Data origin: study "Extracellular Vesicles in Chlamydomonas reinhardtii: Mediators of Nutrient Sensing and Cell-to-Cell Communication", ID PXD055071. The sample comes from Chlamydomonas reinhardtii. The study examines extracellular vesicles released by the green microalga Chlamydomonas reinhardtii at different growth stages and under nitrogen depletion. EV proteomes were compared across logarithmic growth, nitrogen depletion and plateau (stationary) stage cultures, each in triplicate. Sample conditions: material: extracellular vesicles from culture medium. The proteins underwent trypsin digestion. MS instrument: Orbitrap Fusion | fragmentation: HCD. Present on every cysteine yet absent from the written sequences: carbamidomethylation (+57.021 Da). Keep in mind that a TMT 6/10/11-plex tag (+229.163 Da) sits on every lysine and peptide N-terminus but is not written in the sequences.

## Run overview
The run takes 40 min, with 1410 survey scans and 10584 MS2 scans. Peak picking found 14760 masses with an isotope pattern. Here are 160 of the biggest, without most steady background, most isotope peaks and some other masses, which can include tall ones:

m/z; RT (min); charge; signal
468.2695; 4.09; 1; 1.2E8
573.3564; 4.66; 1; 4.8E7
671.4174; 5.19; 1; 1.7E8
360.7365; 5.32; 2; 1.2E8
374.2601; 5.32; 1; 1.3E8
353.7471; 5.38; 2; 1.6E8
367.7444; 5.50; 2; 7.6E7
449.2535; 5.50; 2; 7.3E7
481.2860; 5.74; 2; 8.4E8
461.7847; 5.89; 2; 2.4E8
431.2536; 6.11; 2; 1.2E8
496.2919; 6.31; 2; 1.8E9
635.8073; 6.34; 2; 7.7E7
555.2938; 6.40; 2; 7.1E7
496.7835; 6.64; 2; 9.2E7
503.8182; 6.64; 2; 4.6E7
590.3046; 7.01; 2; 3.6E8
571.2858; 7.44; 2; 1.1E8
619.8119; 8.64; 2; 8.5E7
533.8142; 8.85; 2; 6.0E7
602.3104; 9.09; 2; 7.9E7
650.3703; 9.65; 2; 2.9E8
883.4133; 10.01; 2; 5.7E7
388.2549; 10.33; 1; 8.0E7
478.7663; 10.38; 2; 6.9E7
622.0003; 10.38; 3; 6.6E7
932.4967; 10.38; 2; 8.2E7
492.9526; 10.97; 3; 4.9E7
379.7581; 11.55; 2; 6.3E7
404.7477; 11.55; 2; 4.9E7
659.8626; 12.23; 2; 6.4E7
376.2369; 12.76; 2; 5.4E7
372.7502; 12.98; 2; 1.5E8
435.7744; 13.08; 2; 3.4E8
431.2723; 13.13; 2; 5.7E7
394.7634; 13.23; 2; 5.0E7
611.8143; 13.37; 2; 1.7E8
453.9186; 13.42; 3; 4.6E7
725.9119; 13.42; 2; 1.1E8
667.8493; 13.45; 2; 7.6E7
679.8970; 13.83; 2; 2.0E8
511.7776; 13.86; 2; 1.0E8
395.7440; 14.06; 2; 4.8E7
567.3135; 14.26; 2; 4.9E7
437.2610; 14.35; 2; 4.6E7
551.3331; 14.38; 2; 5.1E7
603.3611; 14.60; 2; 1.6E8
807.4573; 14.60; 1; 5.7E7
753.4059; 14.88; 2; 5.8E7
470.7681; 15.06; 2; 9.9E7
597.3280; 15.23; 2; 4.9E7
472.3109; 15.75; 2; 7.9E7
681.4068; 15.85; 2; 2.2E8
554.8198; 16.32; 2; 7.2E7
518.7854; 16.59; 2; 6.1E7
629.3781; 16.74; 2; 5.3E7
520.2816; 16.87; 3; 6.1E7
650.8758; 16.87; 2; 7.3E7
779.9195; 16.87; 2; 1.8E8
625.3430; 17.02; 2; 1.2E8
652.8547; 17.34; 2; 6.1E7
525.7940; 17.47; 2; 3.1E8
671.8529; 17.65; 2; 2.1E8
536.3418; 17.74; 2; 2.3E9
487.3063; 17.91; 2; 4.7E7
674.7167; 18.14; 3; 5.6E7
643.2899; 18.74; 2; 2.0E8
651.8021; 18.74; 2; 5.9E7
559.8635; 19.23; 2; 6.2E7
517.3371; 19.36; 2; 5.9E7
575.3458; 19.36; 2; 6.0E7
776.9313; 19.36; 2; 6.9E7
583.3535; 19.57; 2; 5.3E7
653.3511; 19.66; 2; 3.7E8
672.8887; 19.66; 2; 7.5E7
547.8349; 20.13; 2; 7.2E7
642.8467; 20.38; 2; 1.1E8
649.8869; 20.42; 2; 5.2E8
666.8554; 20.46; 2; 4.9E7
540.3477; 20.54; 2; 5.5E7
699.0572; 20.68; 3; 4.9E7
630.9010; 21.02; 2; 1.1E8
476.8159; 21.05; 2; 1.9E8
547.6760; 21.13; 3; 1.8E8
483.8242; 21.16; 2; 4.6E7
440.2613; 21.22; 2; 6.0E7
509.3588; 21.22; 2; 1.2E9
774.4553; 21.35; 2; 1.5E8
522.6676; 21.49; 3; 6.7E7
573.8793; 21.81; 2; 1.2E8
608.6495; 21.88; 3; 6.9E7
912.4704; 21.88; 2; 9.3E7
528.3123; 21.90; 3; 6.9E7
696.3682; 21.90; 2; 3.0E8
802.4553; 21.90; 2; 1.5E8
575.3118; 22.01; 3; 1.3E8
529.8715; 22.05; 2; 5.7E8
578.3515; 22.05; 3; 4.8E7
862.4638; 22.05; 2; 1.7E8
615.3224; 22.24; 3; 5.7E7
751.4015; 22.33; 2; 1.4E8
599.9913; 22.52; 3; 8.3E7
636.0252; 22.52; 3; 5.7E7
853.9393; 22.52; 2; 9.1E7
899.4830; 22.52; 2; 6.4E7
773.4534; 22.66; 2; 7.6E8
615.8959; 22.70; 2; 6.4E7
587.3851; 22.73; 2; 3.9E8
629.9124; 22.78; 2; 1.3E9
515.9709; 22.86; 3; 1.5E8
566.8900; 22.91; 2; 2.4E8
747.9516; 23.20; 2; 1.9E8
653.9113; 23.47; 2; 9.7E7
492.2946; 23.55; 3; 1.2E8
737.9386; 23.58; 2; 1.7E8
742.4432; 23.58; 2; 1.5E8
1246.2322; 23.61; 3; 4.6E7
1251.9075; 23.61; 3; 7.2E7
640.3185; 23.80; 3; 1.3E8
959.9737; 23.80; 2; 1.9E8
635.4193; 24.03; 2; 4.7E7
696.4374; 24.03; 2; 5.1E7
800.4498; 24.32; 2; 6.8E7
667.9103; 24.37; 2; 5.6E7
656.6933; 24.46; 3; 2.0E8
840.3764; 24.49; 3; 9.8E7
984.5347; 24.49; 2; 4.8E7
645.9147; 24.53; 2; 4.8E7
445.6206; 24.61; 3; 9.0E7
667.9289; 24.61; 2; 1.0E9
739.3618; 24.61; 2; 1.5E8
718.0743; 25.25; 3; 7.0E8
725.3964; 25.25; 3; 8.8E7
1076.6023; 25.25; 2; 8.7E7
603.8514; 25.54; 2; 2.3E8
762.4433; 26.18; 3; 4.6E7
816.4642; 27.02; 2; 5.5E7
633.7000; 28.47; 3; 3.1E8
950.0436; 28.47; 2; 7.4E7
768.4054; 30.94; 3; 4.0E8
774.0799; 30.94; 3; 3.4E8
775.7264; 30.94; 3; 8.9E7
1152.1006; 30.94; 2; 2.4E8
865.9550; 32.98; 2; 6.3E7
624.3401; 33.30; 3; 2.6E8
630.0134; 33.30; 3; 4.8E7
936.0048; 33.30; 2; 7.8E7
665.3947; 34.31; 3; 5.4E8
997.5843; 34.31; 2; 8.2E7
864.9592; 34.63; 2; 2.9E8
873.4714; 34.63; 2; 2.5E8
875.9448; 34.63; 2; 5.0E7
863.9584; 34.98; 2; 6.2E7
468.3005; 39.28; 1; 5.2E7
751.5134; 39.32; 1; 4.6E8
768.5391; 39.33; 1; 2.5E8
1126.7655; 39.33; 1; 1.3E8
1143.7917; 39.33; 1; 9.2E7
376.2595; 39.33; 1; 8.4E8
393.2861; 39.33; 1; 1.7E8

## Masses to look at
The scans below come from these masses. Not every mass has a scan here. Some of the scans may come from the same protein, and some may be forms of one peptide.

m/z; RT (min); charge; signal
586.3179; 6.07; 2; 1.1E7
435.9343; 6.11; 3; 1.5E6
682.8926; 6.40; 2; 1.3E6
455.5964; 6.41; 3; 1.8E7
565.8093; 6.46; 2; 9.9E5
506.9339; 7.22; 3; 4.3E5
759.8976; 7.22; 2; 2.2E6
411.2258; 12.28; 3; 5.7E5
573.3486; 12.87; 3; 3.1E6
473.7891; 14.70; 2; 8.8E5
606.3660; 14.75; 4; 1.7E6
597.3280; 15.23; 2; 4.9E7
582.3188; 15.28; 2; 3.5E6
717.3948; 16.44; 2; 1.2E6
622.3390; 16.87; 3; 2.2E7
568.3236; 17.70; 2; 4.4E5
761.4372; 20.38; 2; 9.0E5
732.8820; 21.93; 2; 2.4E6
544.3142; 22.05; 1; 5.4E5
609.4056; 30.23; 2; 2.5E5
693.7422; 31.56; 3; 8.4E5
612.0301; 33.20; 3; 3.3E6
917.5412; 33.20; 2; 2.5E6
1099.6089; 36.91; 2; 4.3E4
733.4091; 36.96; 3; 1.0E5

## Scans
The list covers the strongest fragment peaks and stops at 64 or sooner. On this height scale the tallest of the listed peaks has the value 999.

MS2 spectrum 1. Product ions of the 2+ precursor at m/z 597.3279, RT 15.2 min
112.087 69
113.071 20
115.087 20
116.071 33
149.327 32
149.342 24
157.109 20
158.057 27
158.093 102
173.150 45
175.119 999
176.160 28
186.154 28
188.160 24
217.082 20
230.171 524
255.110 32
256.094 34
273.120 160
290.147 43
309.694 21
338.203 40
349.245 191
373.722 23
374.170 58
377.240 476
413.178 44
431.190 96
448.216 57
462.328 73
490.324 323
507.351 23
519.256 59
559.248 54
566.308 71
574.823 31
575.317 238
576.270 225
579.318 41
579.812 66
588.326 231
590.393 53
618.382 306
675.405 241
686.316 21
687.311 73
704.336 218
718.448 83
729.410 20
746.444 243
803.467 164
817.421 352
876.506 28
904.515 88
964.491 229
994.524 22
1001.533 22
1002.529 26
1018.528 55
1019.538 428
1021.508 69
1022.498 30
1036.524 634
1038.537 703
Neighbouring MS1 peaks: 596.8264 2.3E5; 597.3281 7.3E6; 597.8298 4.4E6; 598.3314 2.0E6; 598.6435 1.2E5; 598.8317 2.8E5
Rank 1: FLQGAGTDR
Estimated confidence: 99%
From: Phototropin (PHOT, Q8LPD9)
Peak identities: 175.119 is y1, 290.147 is y2, 448.216 is y4, 519.256 is y5, 576.270 is y6, 704.336 is y7, 817.421 is y8, 377.240 is b1, 490.324 is b2, 618.382 is b3, 675.405 is b4, 746.444 is b5, 803.467 is b6, 904.515 is b7, 1019.538 is b8, 157.109 is y1-H2O, 158.093 is y1-NH3, 273.120 is y2-NH3, 374.170 is y3-NH3, 431.190 is y4-NH3, 559.248 is y6-NH3, 687.311 is y7-NH3, 729.410 is b5-NH3, 1001.533 is b8-H2O, 349.245 is a1, 462.328 is a2, 590.393 is a3, 718.448 is a5, 588.326 is precursor-H2O++, 217.082 is internal TD, 112.087 is immonium R-NH3, 230.171 is intact tag, 1002.529 is b8-H2O isotope

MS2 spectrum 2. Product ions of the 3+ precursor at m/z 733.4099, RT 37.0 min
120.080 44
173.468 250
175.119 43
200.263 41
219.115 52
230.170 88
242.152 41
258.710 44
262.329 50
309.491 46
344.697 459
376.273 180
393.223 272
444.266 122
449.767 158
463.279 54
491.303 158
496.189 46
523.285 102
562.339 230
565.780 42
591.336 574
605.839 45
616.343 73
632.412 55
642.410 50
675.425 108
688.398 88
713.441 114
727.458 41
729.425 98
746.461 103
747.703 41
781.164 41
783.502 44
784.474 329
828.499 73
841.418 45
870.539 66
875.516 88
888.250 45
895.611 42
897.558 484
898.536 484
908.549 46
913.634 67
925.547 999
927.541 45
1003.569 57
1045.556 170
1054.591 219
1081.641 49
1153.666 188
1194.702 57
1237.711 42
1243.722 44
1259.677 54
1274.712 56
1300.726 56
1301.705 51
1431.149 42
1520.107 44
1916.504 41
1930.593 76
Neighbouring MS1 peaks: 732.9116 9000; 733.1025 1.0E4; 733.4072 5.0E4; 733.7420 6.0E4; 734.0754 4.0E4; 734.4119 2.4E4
Rank 1: VDFPPLM[+15.9949]VEPVLQLAER
Estimated confidence: 99%
From: BTB domain-containing protein (CHLRE_03g174200v5, A0A2K3DX97)
Peak identities: 175.119 is y1, 616.343 is y5, 729.425 is y6, 828.499 is y7, 925.547 is y8, 463.279 is y8++, 1054.591 is y9, 1153.666 is y10, 444.266 is b2, 591.336 is b3, 688.398 is b4, 898.536 is b6, 1045.556 is b7, 242.152 is internal LQ, 120.080 is immonium F, 230.170 is intact tag

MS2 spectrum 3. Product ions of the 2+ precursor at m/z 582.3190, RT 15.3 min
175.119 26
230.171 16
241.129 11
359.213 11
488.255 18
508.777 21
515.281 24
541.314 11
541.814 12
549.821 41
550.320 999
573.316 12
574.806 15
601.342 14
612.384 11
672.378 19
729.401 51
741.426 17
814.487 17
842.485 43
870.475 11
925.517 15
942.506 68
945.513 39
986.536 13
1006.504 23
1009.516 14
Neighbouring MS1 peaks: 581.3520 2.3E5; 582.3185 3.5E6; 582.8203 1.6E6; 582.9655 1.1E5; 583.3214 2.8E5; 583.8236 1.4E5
Rank 1: EELAGLM[+15.9949]R
Estimated confidence: 90%
From: 60S ribosomal protein L36 (CHLRE_12g484050v5, A8JHU2)
Peak identities: 175.119 is y1, 359.213 is b1, 488.255 is b2, 601.342 is b3, 672.378 is b4, 729.401 is b5, 842.485 is b6, 612.384 is y6-CH4SO, 741.426 is y7-CH4SO, 925.517 is b7-CH4SO, 814.487 is a6, 550.320 is precursor-CH4SO++, 573.316 is precursor-H2O++, 230.171 is intact tag

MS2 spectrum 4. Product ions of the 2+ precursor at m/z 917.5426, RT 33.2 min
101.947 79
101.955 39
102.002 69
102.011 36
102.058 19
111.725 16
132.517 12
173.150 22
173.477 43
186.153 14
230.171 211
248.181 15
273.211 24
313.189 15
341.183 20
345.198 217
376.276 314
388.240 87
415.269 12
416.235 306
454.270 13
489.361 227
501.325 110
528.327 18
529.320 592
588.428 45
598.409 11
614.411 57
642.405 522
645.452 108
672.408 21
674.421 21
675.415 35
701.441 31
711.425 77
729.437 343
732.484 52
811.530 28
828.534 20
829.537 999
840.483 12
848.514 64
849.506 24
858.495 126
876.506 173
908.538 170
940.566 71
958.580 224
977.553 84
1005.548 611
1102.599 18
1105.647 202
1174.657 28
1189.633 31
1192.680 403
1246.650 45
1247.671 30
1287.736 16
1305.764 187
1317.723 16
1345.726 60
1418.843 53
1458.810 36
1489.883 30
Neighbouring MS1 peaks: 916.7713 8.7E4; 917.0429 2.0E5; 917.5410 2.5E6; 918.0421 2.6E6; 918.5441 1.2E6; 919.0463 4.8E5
Rank 1: DALLSFEPSGVLK
Estimated confidence: 99%
From: BTB domain-containing protein (CHLRE_03g174200v5, A0A2K3DX97)
Peak identities: 376.276 is y1, 489.361 is y2, 588.428 is y3, 645.452 is y4, 732.484 is y5, 829.537 is y6, 415.269 is y6++, 958.580 is y7, 1105.647 is y8, 1192.680 is y9, 1305.764 is y10, 1418.843 is y11, 1489.883 is y12, 345.198 is b1, 416.235 is b2, 529.320 is b3, 642.405 is b4, 729.437 is b5, 876.506 is b6, 1005.548 is b7, 1102.599 is b8, 1189.633 is b9, 1246.650 is b10, 1345.726 is b11, 1458.810 is b12, 811.530 is y6-H2O, 940.566 is y7-H2O, 711.425 is b5-H2O, 858.495 is b6-H2O, 388.240 is a2, 501.325 is a3, 614.411 is a4, 701.441 is a5, 848.514 is a6, 977.553 is a7, 1317.723 is a11, 908.538 is precursor-H2O++, 341.183 is internal PSGV, 454.270 is internal PSGVL, 230.171 is intact tag

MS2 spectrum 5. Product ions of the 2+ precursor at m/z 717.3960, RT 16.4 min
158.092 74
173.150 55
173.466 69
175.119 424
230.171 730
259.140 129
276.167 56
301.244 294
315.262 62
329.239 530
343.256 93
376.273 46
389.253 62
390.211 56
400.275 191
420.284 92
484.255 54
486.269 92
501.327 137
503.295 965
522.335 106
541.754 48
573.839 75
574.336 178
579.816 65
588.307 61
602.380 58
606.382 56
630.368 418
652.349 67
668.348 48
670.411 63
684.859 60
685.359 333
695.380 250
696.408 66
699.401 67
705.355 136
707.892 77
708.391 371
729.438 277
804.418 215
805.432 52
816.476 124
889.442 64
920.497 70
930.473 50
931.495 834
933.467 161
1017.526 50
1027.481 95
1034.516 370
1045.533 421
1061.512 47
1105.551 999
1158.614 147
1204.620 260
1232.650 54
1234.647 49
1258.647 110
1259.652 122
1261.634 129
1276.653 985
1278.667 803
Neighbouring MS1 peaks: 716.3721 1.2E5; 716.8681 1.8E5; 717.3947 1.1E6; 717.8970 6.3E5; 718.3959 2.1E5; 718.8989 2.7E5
Rank 1: VATEVSDNLTR
Estimated confidence: 99%
From: Dynein gamma chain, flagellar outer arm (ODA2, Q39575)
Peak identities: 175.119 is y1, 276.167 is y2, 389.253 is y3, 503.295 is y4, 705.355 is y6, 804.418 is y7, 933.467 is y8, 1034.516 is y9, 1105.551 is y10, 329.239 is b1, 400.275 is b2, 501.327 is b3, 630.368 is b4, 729.438 is b5, 816.476 is b6, 931.495 is b7, 1045.533 is b8, 1158.614 is b9, 158.092 is y1-NH3, 259.140 is y2-NH3, 486.269 is y4-NH3, 301.244 is a1, 708.391 is precursor-H2O++, 230.171 is intact tag

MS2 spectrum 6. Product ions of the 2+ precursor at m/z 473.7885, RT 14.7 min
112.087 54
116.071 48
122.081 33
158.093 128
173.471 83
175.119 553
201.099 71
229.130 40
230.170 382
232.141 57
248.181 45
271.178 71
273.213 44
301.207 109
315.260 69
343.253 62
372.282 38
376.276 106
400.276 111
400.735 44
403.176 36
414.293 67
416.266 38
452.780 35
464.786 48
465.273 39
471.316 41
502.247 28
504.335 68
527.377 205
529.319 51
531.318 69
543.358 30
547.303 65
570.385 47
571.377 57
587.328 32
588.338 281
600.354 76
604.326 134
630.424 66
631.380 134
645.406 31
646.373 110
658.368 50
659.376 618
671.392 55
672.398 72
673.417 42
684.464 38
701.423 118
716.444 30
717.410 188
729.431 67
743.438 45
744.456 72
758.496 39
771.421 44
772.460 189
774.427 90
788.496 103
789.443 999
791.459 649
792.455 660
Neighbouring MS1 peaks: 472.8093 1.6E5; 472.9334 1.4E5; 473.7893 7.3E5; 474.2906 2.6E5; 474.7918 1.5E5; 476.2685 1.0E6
Rank 1: AVMGAIR
Estimated confidence: 99%
From: pyridoxal 5'-phosphate synthase (glutamine hydrolyzing) (CHLRE_15g643550v5, A0A2K3CWZ6)
Peak identities: 175.119 is y1, 416.266 is y4, 547.303 is y5, 646.373 is y6, 301.207 is b1, 400.276 is b2, 531.318 is b3, 588.338 is b4, 659.376 is b5, 772.460 is b6, 158.093 is y1-NH3, 271.178 is y2-NH3, 273.213 is a1, 372.282 is a2, 631.380 is a5, 464.786 is precursor-H2O++, 465.273 is precursor-NH3++, 112.087 is immonium R-NH3, 230.170 is intact tag

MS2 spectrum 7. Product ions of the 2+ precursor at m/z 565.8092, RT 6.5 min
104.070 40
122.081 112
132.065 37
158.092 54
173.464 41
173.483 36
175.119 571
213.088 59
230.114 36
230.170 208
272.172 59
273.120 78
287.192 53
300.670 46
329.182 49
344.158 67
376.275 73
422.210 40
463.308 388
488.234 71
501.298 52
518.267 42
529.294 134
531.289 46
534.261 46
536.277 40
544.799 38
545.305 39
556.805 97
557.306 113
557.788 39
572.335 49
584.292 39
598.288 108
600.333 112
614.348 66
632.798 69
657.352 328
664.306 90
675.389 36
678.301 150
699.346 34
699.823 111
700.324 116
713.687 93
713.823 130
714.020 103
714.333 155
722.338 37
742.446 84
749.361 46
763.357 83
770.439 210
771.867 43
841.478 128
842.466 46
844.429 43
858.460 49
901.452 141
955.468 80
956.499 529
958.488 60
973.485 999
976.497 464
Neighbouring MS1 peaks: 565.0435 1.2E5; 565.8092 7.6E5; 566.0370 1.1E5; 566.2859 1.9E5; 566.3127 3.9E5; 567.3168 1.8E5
Rank 1: GGGQAGLADR
Estimated confidence: 99%
From: Uncharacterized protein (CHLRE_09g416500v5, A8J518)
Peak identities: 175.119 is y1, 531.289 is y5, 844.429 is y9, 287.192 is b1, 529.294 is b4, 600.333 is b5, 657.352 is b6, 770.439 is b7, 841.478 is b8, 956.499 is b9, 158.092 is y1-NH3, 273.120 is y2-NH3, 344.158 is y3-NH3, 501.298 is a4, 572.335 is a5, 742.446 is a7, 556.805 is precursor-H2O++, 230.170 is intact tag, 557.306 is precursor-H2O++ isotope

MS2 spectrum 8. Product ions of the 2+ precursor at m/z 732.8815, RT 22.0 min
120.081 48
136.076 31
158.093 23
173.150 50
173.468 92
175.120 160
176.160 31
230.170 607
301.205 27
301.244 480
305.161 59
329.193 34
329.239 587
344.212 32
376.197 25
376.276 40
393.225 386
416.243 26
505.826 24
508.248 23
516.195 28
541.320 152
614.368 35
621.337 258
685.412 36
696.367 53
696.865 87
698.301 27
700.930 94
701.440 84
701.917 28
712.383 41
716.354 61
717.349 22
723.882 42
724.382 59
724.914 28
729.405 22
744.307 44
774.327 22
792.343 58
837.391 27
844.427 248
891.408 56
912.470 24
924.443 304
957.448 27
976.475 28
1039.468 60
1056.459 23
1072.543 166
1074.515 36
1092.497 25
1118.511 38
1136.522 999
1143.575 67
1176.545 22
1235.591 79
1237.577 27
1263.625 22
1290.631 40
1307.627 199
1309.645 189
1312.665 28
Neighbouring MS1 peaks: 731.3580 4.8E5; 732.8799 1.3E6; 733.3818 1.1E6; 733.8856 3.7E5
Rank 1: VPDSTDIDAFR
Estimated confidence: 99%
From: a variant or close relative of Dynein gamma chain, flagellar outer arm (ODA2, Q39575)
Peak identities: 175.120 is y1, 393.225 is y3, 508.248 is y4, 621.337 is y5, 924.443 is y8, 1039.468 is y9, 1136.522 is y10, 329.239 is b1, 541.320 is b3, 729.405 is b5, 844.427 is b6, 1072.543 is b8, 1143.575 is b9, 1290.631 is b10, 158.093 is y1-NH3, 305.161 is y2-NH3, 376.197 is y3-NH3, 1118.511 is y10-H2O, 301.244 is a1, 723.882 is precursor-H2O++, 516.195 is internal PDSTD, 120.081 is immonium F, 230.170 is intact tag, 724.382 is precursor-H2O++ isotope

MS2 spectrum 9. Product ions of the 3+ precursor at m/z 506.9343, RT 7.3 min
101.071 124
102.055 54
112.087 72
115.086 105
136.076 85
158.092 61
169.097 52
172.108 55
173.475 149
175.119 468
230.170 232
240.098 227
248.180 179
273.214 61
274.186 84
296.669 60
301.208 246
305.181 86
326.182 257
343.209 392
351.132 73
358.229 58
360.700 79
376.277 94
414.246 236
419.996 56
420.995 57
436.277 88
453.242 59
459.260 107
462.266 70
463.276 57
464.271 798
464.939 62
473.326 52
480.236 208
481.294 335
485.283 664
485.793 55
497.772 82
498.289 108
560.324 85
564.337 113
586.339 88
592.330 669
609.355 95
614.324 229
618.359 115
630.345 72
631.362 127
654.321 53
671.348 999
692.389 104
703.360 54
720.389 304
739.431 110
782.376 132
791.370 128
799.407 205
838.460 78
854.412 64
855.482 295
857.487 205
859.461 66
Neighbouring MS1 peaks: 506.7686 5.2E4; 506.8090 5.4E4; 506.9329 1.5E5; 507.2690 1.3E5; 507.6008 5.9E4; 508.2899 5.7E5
Rank 1: AYQQQGEAAPAR
Estimated confidence: 99%
From: Uncharacterized protein (CHLRE_02g084150v5, A0A2K3E0P6)
Peak identities: 175.119 is y1, 343.209 is y3, 172.108 is y3++, 414.246 is y4, 485.283 is y5, 614.324 is y6, 671.348 is y7, 799.407 is y8, 301.208 is b1, 464.271 is b2, 592.330 is b3, 720.389 is b4, 158.092 is y1-NH3, 326.182 is y3-NH3, 654.321 is y7-NH3, 782.376 is y8-NH3, 703.360 is b4-NH3, 273.214 is a1, 436.277 is a2, 564.337 is a3, 692.389 is a4, 169.097 is internal AP, 101.071 is immonium Q, 102.055 is immonium E, 112.087 is immonium R-NH3, 136.076 is immonium Y, 230.170 is intact tag

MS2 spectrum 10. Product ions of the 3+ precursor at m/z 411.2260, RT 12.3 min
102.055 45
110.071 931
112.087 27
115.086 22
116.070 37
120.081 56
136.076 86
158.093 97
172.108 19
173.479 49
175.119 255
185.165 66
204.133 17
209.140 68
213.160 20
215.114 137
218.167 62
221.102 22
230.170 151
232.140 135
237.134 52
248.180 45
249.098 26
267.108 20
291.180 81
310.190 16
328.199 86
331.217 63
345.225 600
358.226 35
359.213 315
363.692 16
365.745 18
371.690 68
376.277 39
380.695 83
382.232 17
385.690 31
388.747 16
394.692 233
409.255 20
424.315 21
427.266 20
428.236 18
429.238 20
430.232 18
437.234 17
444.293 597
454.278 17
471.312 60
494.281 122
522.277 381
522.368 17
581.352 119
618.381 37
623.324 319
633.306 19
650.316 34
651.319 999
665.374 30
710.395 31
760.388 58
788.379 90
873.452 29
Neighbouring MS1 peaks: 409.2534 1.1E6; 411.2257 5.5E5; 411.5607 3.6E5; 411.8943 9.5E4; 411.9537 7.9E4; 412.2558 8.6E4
Rank 1: EYEHVLGR
Estimated confidence: 99%
From: Dynein gamma chain, flagellar outer arm (ODA2, Q39575)
Peak identities: 175.119 is y1, 232.140 is y2, 345.225 is y3, 444.293 is y4, 581.352 is y5, 291.180 is y5++, 710.395 is y6, 873.452 is y7, 437.234 is y7++, 359.213 is b1, 522.277 is b2, 651.319 is b3, 788.379 is b4, 394.692 is b4++, 158.093 is y1-NH3, 215.114 is y2-NH3, 328.199 is y3-NH3, 427.266 is y4-NH3, 633.306 is b3-H2O, 385.690 is b4-H2O++, 331.217 is a1, 494.281 is a2, 623.324 is a3, 760.388 is a4, 185.165 is internal VL-CO, 209.140 is internal HV-CO, 213.160 is internal VL, 237.134 is internal HV, 249.098 is internal EH-H2O, 267.108 is internal EH, 102.055 is immonium E, 110.071 is immonium H, 112.087 is immonium R-NH3, 136.076 is immonium Y, 230.170 is intact tag

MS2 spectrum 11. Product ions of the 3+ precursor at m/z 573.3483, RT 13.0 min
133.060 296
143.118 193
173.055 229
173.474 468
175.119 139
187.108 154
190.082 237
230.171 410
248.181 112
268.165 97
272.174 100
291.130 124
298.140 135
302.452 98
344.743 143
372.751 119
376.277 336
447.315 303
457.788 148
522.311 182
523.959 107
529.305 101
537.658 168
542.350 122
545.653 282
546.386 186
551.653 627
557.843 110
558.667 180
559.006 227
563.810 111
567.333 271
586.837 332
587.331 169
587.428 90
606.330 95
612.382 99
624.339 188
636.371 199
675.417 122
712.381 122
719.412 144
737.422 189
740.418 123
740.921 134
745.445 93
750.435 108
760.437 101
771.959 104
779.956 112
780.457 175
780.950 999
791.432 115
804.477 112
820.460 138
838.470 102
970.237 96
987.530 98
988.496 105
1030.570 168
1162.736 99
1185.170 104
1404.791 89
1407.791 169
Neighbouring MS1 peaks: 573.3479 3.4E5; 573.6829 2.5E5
Rank 1: KTPEEEVAK
Estimated confidence: 99%
From: Phototropin (PHOT, Q8LPD9)
Peak identities: 376.277 is y1, 447.315 is y2, 546.386 is y3, 675.417 is y4, 804.477 is y5, 1030.570 is y7, 587.428 is b1, 344.743 is b2++, 457.788 is b4++, 522.311 is b5++, 586.837 is b6++, 636.371 is b7++, 230.171 is intact tag

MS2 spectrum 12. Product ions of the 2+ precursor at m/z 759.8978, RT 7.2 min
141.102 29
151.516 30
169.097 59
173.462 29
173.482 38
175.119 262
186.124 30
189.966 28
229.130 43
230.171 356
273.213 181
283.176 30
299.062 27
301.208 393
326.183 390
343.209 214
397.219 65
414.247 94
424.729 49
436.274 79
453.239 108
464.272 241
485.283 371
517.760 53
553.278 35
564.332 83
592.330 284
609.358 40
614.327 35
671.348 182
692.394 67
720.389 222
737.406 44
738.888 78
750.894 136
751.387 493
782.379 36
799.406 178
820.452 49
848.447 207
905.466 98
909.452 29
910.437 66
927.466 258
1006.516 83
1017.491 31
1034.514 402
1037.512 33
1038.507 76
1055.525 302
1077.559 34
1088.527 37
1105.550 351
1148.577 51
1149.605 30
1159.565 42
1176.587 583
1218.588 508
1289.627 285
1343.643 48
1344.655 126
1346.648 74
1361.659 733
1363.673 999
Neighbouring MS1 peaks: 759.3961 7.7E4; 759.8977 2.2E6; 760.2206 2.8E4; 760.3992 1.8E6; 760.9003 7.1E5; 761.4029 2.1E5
The same neutral mass as scan 9, in a different charge state and at about the same time. The peaks in common include scan 9's b4, y1, y3, y4, y5, y6, y7 and y8.
Rank 1: AYQQQGEAAPAR
Estimated confidence: 99%
From: Uncharacterized protein (CHLRE_02g084150v5, A0A2K3E0P6)
Peak identities: 175.119 is y1, 343.209 is y3, 414.247 is y4, 485.283 is y5, 614.327 is y6, 671.348 is y7, 799.406 is y8, 927.466 is y9, 1055.525 is y10, 1218.588 is y11, 301.208 is b1, 464.272 is b2, 592.330 is b3, 720.389 is b4, 848.447 is b5, 905.466 is b6, 1034.514 is b7, 1105.550 is b8, 1176.587 is b9, 229.130 is y2-NH3, 326.183 is y3-NH3, 397.219 is y4-NH3, 782.379 is y8-NH3, 909.452 is y9-H2O, 910.437 is y9-NH3, 1037.512 is y10-H2O, 1038.507 is y10-NH3, 1017.491 is b7-NH3, 1088.527 is b8-NH3, 1159.565 is b9-NH3, 273.213 is a1, 436.274 is a2, 564.332 is a3, 692.394 is a4, 820.452 is a5, 1006.516 is a7, 1077.559 is a8, 750.894 is precursor-H2O++, 751.387 is precursor-NH3++, 141.102 is internal AP-CO, 169.097 is internal AP, 230.171 is intact tag

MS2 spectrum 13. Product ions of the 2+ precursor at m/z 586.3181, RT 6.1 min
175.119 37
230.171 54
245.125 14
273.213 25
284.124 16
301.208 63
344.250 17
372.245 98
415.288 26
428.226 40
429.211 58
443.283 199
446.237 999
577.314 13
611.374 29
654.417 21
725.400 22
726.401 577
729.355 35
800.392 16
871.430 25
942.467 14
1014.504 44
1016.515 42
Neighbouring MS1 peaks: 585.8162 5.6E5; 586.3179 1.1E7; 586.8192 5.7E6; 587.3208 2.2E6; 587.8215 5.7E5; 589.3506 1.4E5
Rank 1: AAAPADPSSR
Estimated confidence: 99%
From: BTB domain-containing protein (CHLRE_03g174200v5, A0A2K3DX97)
Peak identities: 175.119 is y1, 446.237 is y4, 729.355 is y7, 800.392 is y8, 871.430 is y9, 301.208 is b1, 372.245 is b2, 443.283 is b3, 611.374 is b5, 726.401 is b6, 245.125 is y2-NH3, 428.226 is y4-H2O, 429.211 is y4-NH3, 273.213 is a1, 344.250 is a2, 415.288 is a3, 577.314 is precursor-H2O++, 284.124 is internal PAD, 230.171 is intact tag

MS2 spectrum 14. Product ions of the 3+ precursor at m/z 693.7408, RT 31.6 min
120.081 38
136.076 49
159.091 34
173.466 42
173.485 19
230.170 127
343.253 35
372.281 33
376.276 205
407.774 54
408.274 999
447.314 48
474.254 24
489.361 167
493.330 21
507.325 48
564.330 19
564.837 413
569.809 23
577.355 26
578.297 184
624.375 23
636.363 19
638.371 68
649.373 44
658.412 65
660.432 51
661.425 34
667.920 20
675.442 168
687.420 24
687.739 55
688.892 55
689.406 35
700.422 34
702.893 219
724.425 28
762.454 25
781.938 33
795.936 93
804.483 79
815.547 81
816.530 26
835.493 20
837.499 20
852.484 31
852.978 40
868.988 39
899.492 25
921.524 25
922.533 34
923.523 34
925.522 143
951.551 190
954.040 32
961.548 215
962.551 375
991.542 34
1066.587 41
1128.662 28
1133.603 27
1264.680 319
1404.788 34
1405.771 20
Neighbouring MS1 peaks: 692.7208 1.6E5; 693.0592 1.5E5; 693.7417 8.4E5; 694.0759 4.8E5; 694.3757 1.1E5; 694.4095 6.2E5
Rank 1: IKDPTDFEWLK
Estimated confidence: 99%
From: Dynein gamma chain, flagellar outer arm (ODA2, Q39575)
Peak identities: 376.276 is y1, 489.361 is y2, 675.442 is y3, 804.483 is y4, 951.551 is y5, 1066.587 is y6, 1264.680 is y8, 868.988 is y10++, 343.253 is b1, 815.547 is b3, 408.274 is b3++, 507.325 is b5++, 1128.662 is b6, 564.837 is b6++, 638.371 is b7++, 1404.788 is b8, 702.893 is b8++, 795.936 is b9++, 852.484 is b10++, 658.412 is y3-NH3, 687.739 is precursor-H2O+++, 120.081 is immonium F, 159.091 is immonium W, 230.170 is intact tag, 852.978 is b10++ isotope

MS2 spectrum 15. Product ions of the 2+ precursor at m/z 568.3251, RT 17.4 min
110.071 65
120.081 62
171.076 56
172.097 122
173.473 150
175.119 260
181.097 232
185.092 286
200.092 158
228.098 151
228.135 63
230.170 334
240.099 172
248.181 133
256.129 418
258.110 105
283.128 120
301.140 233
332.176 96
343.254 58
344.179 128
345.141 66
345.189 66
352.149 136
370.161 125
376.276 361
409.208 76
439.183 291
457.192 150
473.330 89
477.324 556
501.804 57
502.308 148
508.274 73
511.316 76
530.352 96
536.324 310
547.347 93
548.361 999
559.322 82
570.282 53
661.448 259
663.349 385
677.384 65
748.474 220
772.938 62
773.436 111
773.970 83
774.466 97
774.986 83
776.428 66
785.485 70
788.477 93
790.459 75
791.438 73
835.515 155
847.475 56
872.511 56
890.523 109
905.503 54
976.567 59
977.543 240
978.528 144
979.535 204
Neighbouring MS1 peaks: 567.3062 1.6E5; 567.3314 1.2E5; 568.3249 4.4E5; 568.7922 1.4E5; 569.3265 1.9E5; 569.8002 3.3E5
Rank 1: unknown

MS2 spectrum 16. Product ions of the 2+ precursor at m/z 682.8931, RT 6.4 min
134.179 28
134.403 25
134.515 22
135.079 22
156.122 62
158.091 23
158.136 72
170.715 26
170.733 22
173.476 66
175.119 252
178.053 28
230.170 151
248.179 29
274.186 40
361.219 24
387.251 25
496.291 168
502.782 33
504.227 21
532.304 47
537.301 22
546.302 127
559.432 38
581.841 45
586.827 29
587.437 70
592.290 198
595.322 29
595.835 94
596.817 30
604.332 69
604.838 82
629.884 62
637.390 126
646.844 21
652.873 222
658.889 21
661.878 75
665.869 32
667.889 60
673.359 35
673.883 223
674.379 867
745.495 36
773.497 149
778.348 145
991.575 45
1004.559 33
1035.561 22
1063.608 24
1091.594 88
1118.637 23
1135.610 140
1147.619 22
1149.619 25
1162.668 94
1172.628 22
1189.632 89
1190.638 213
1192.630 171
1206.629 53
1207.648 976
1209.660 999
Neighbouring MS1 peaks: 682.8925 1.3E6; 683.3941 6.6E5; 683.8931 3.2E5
Rank 1: KGEACSVR
Estimated confidence: 95%
From: Phototropin (PHOT, Q8LPD9)
Peak identities: 175.119 is y1, 274.186 is y2, 361.219 is y3, 592.290 is y5, 778.348 is y7, 587.437 is b1, 773.497 is b3, 1004.559 is b5, 502.782 is b5++, 1091.594 is b6, 546.302 is b6++, 1190.638 is b7, 595.835 is b7++, 158.091 is y1-NH3, 504.227 is y4-NH3, 537.301 is b6-H2O++, 1172.628 is b7-H2O, 586.827 is b7-H2O++, 559.432 is a1, 745.495 is a3, 1162.668 is a7, 673.883 is precursor-H2O++, 674.379 is precursor-NH3++, 230.170 is intact tag

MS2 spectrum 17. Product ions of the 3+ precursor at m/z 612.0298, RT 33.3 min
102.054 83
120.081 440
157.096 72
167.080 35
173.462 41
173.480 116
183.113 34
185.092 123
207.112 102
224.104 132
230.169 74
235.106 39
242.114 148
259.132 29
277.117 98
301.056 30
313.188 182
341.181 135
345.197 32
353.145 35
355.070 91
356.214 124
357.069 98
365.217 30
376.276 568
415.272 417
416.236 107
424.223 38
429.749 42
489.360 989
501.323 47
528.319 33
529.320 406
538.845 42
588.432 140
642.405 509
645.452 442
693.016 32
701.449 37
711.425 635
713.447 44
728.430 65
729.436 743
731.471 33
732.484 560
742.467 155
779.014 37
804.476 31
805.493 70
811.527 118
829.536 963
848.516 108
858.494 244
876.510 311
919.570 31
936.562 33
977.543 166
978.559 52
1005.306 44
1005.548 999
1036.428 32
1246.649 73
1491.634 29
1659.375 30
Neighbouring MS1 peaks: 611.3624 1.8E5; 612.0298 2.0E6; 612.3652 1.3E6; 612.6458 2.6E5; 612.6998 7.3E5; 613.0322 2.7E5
The same neutral mass as scan 4, at another charge and at about the same time. The peaks in common include scan 4's b10, y1, y2, y3, y4, y5, y6 and y6++.
Rank 1: DALLSFEPSGVLK
Estimated confidence: 99%
From: BTB domain-containing protein (CHLRE_03g174200v5, A0A2K3DX97)
Peak identities: 376.276 is y1, 489.360 is y2, 588.432 is y3, 645.452 is y4, 732.484 is y5, 829.536 is y6, 415.272 is y6++, 345.197 is b1, 416.236 is b2, 529.320 is b3, 642.405 is b4, 729.436 is b5, 876.510 is b6, 1005.548 is b7, 1246.649 is b10, 811.527 is y6-H2O, 711.425 is b5-H2O, 858.494 is b6-H2O, 501.323 is a3, 848.516 is a6, 157.096 is internal GV, 167.080 is internal PS-H2O, 185.092 is internal PS, 207.112 is internal SF-CO, 224.104 is internal PSG-H2O, 235.106 is internal SF, 242.114 is internal PSG, 277.117 is internal FE, 341.181 is internal PSGV, 102.054 is immonium E, 120.081 is immonium F, 230.169 is intact tag

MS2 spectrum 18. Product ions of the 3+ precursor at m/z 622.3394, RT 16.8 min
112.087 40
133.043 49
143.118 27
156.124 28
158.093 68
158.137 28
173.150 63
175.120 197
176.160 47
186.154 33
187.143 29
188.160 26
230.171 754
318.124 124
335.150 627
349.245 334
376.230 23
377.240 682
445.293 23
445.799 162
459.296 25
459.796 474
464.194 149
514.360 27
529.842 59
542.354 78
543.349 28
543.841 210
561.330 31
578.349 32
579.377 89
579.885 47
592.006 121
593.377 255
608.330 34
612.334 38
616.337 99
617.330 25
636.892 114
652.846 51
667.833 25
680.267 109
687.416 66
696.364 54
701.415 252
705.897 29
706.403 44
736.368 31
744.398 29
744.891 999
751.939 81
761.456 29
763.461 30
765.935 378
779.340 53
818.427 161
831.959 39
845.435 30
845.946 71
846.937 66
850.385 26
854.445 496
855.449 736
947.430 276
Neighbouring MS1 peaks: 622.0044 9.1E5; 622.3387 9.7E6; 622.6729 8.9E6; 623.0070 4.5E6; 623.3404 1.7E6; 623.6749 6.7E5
Rank 1: FPSKPAVSEECR
Estimated confidence: 99%
From: Phototropin (PHOT, Q8LPD9)
Peak identities: 175.120 is y1, 335.150 is y2, 464.194 is y3, 680.267 is y5, 779.340 is y6, 947.430 is y8, 652.846 is y9++, 696.364 is y10++, 744.891 is y11++, 377.240 is b1, 561.330 is b3, 459.796 is b4++, 543.841 is b6++, 593.377 is b7++, 636.892 is b8++, 701.415 is b9++, 765.935 is b10++, 845.946 is b11++, 158.093 is y1-NH3, 318.124 is y2-NH3, 349.245 is a1, 616.337 is precursor-H2O+++, 542.354 is internal PSK, 112.087 is immonium R-NH3, 133.043 is immonium C(cam), 230.171 is intact tag

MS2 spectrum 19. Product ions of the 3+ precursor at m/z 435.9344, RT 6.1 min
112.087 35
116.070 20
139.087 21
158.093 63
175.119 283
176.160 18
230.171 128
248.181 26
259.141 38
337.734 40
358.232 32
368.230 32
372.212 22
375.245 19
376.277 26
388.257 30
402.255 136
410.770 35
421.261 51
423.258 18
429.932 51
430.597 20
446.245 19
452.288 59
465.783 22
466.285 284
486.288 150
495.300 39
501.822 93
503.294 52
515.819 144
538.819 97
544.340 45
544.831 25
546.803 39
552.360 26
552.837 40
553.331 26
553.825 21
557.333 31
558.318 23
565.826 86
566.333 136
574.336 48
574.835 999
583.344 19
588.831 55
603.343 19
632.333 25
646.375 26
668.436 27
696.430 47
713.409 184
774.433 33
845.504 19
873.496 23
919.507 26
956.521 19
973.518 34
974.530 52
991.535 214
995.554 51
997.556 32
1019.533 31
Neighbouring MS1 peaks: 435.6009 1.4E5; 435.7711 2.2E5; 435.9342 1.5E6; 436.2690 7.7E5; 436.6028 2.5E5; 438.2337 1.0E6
Rank 1: SKEQVTR
Estimated confidence: 99%
From: Large ribosomal subunit protein eL31 (RPL31, P45841)
Peak identities: 175.119 is y1, 503.294 is y4, 632.333 is y5, 495.300 is y6++, 337.734 is b2++, 402.255 is b3++, 466.285 is b4++, 515.819 is b5++, 158.093 is y1-NH3, 259.141 is y2-NH3, 557.333 is b6-H2O++, 429.932 is precursor-H2O+++, 112.087 is immonium R-NH3, 230.171 is intact tag

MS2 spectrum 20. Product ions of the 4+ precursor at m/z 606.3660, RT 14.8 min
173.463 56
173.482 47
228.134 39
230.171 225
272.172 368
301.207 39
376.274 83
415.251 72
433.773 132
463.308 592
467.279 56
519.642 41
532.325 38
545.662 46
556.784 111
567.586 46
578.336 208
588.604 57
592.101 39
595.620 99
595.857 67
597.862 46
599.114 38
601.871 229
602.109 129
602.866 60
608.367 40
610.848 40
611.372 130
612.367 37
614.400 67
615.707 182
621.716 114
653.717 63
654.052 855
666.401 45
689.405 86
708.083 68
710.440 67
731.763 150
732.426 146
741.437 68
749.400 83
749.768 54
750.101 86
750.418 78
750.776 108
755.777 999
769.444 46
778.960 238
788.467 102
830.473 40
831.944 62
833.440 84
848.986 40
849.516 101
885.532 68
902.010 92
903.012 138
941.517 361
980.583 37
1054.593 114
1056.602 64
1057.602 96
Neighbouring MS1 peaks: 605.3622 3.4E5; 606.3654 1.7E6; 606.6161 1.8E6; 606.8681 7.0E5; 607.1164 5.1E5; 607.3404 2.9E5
Rank 1: AGGPVVRPQEGKPIN[+0.9840]SK
Estimated confidence: 99%
From: GTP-binding protein YPTC1 (YPTC1, Q39571)
Peak identities: 376.274 is y1, 463.308 is y2, 578.336 is y3, 788.467 is y5, 601.871 is y7++, 666.401 is y8++, 778.960 is y10++, 519.642 is y10+++, 708.083 is y16+++, 301.207 is b1, 415.251 is b3, 611.372 is b5, 710.440 is b6, 433.773 is b7++, 610.848 is b10++, 545.662 is b12+++, 615.707 is b14+++, 980.583 is b15++, 654.052 is b15+++, 849.516 is b7-NH3, 602.109 is precursor-NH3++++, 769.444 is internal PQEGK, 230.171 is intact tag

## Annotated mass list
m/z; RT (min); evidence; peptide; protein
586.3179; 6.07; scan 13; AAAPADPSSR; BTB domain-containing protein (A0A2K3DX97)
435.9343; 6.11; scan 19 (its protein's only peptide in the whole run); SKEQVTR; RPL31 (rests on one peptide)
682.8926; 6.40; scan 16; KGEACSVR; PHOT
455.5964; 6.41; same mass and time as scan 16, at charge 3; KGEACSVR; PHOT
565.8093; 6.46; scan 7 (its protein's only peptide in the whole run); GGGQAGLADR; Uncharacterized protein (A8J518) (rests on one peptide)
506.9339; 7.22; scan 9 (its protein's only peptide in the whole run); AYQQQGEAAPAR; Uncharacterized protein (A0A2K3E0P6) (rests on one peptide)
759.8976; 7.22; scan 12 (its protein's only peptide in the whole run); AYQQQGEAAPAR; Uncharacterized protein (A0A2K3E0P6) (rests on one peptide)
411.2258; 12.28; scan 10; EYEHVLGR; ODA2
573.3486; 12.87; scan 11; KTPEEEVAK; PHOT
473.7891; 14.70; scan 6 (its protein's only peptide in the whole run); AVMGAIR; pyridoxal 5'-phosphate synthase (glutamine hydrolyzing) (A0A2K3CWZ6) (rests on one peptide)
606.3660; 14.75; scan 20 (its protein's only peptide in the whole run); AGGPVVRPQEGKPIN[+0.9840]SK; YPTC1 (rests on one peptide)
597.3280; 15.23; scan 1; FLQGAGTDR; PHOT
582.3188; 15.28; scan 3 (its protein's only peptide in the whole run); EELAGLM[+15.9949]R; 60S ribosomal protein L36 (A8JHU2) (rests on one peptide)
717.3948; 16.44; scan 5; VATEVSDNLTR; ODA2
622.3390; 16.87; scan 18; FPSKPAVSEECR; PHOT
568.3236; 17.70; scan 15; unknown; -
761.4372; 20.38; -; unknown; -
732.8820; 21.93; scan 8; VPDSTDIDAFR; a variant or close relative of ODA2
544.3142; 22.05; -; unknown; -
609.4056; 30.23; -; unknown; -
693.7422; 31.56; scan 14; IKDPTDFEWLK; ODA2
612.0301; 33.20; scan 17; DALLSFEPSGVLK; BTB domain-containing protein (A0A2K3DX97)
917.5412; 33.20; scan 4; DALLSFEPSGVLK; BTB domain-containing protein (A0A2K3DX97)
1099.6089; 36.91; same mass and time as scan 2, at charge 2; VDFPPLM[+15.9949]VEPVLQLAER; BTB domain-containing protein (A0A2K3DX97)
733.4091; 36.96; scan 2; VDFPPLM[+15.9949]VEPVLQLAER; BTB domain-containing protein (A0A2K3DX97)

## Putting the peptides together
- Scans 1, 11, 16 and 18: 4 peptides of Phototropin (PHOT, Q8LPD9). These scans cover residues 79-86, 252-260, 331-339 and 671-682 of its 749 residues.
- Scans 2, 4, 13 and 17: 3 peptides of BTB domain-containing protein (CHLRE_03g174200v5, A0A2K3DX97). These scans cover residues 96-108, 216-225 and 451-467 of its 801 residues.
- Scans 5, 8, 10 and 14: 4 peptides of Dynein gamma chain, flagellar outer arm (ODA2, Q39575) or of its close relatives.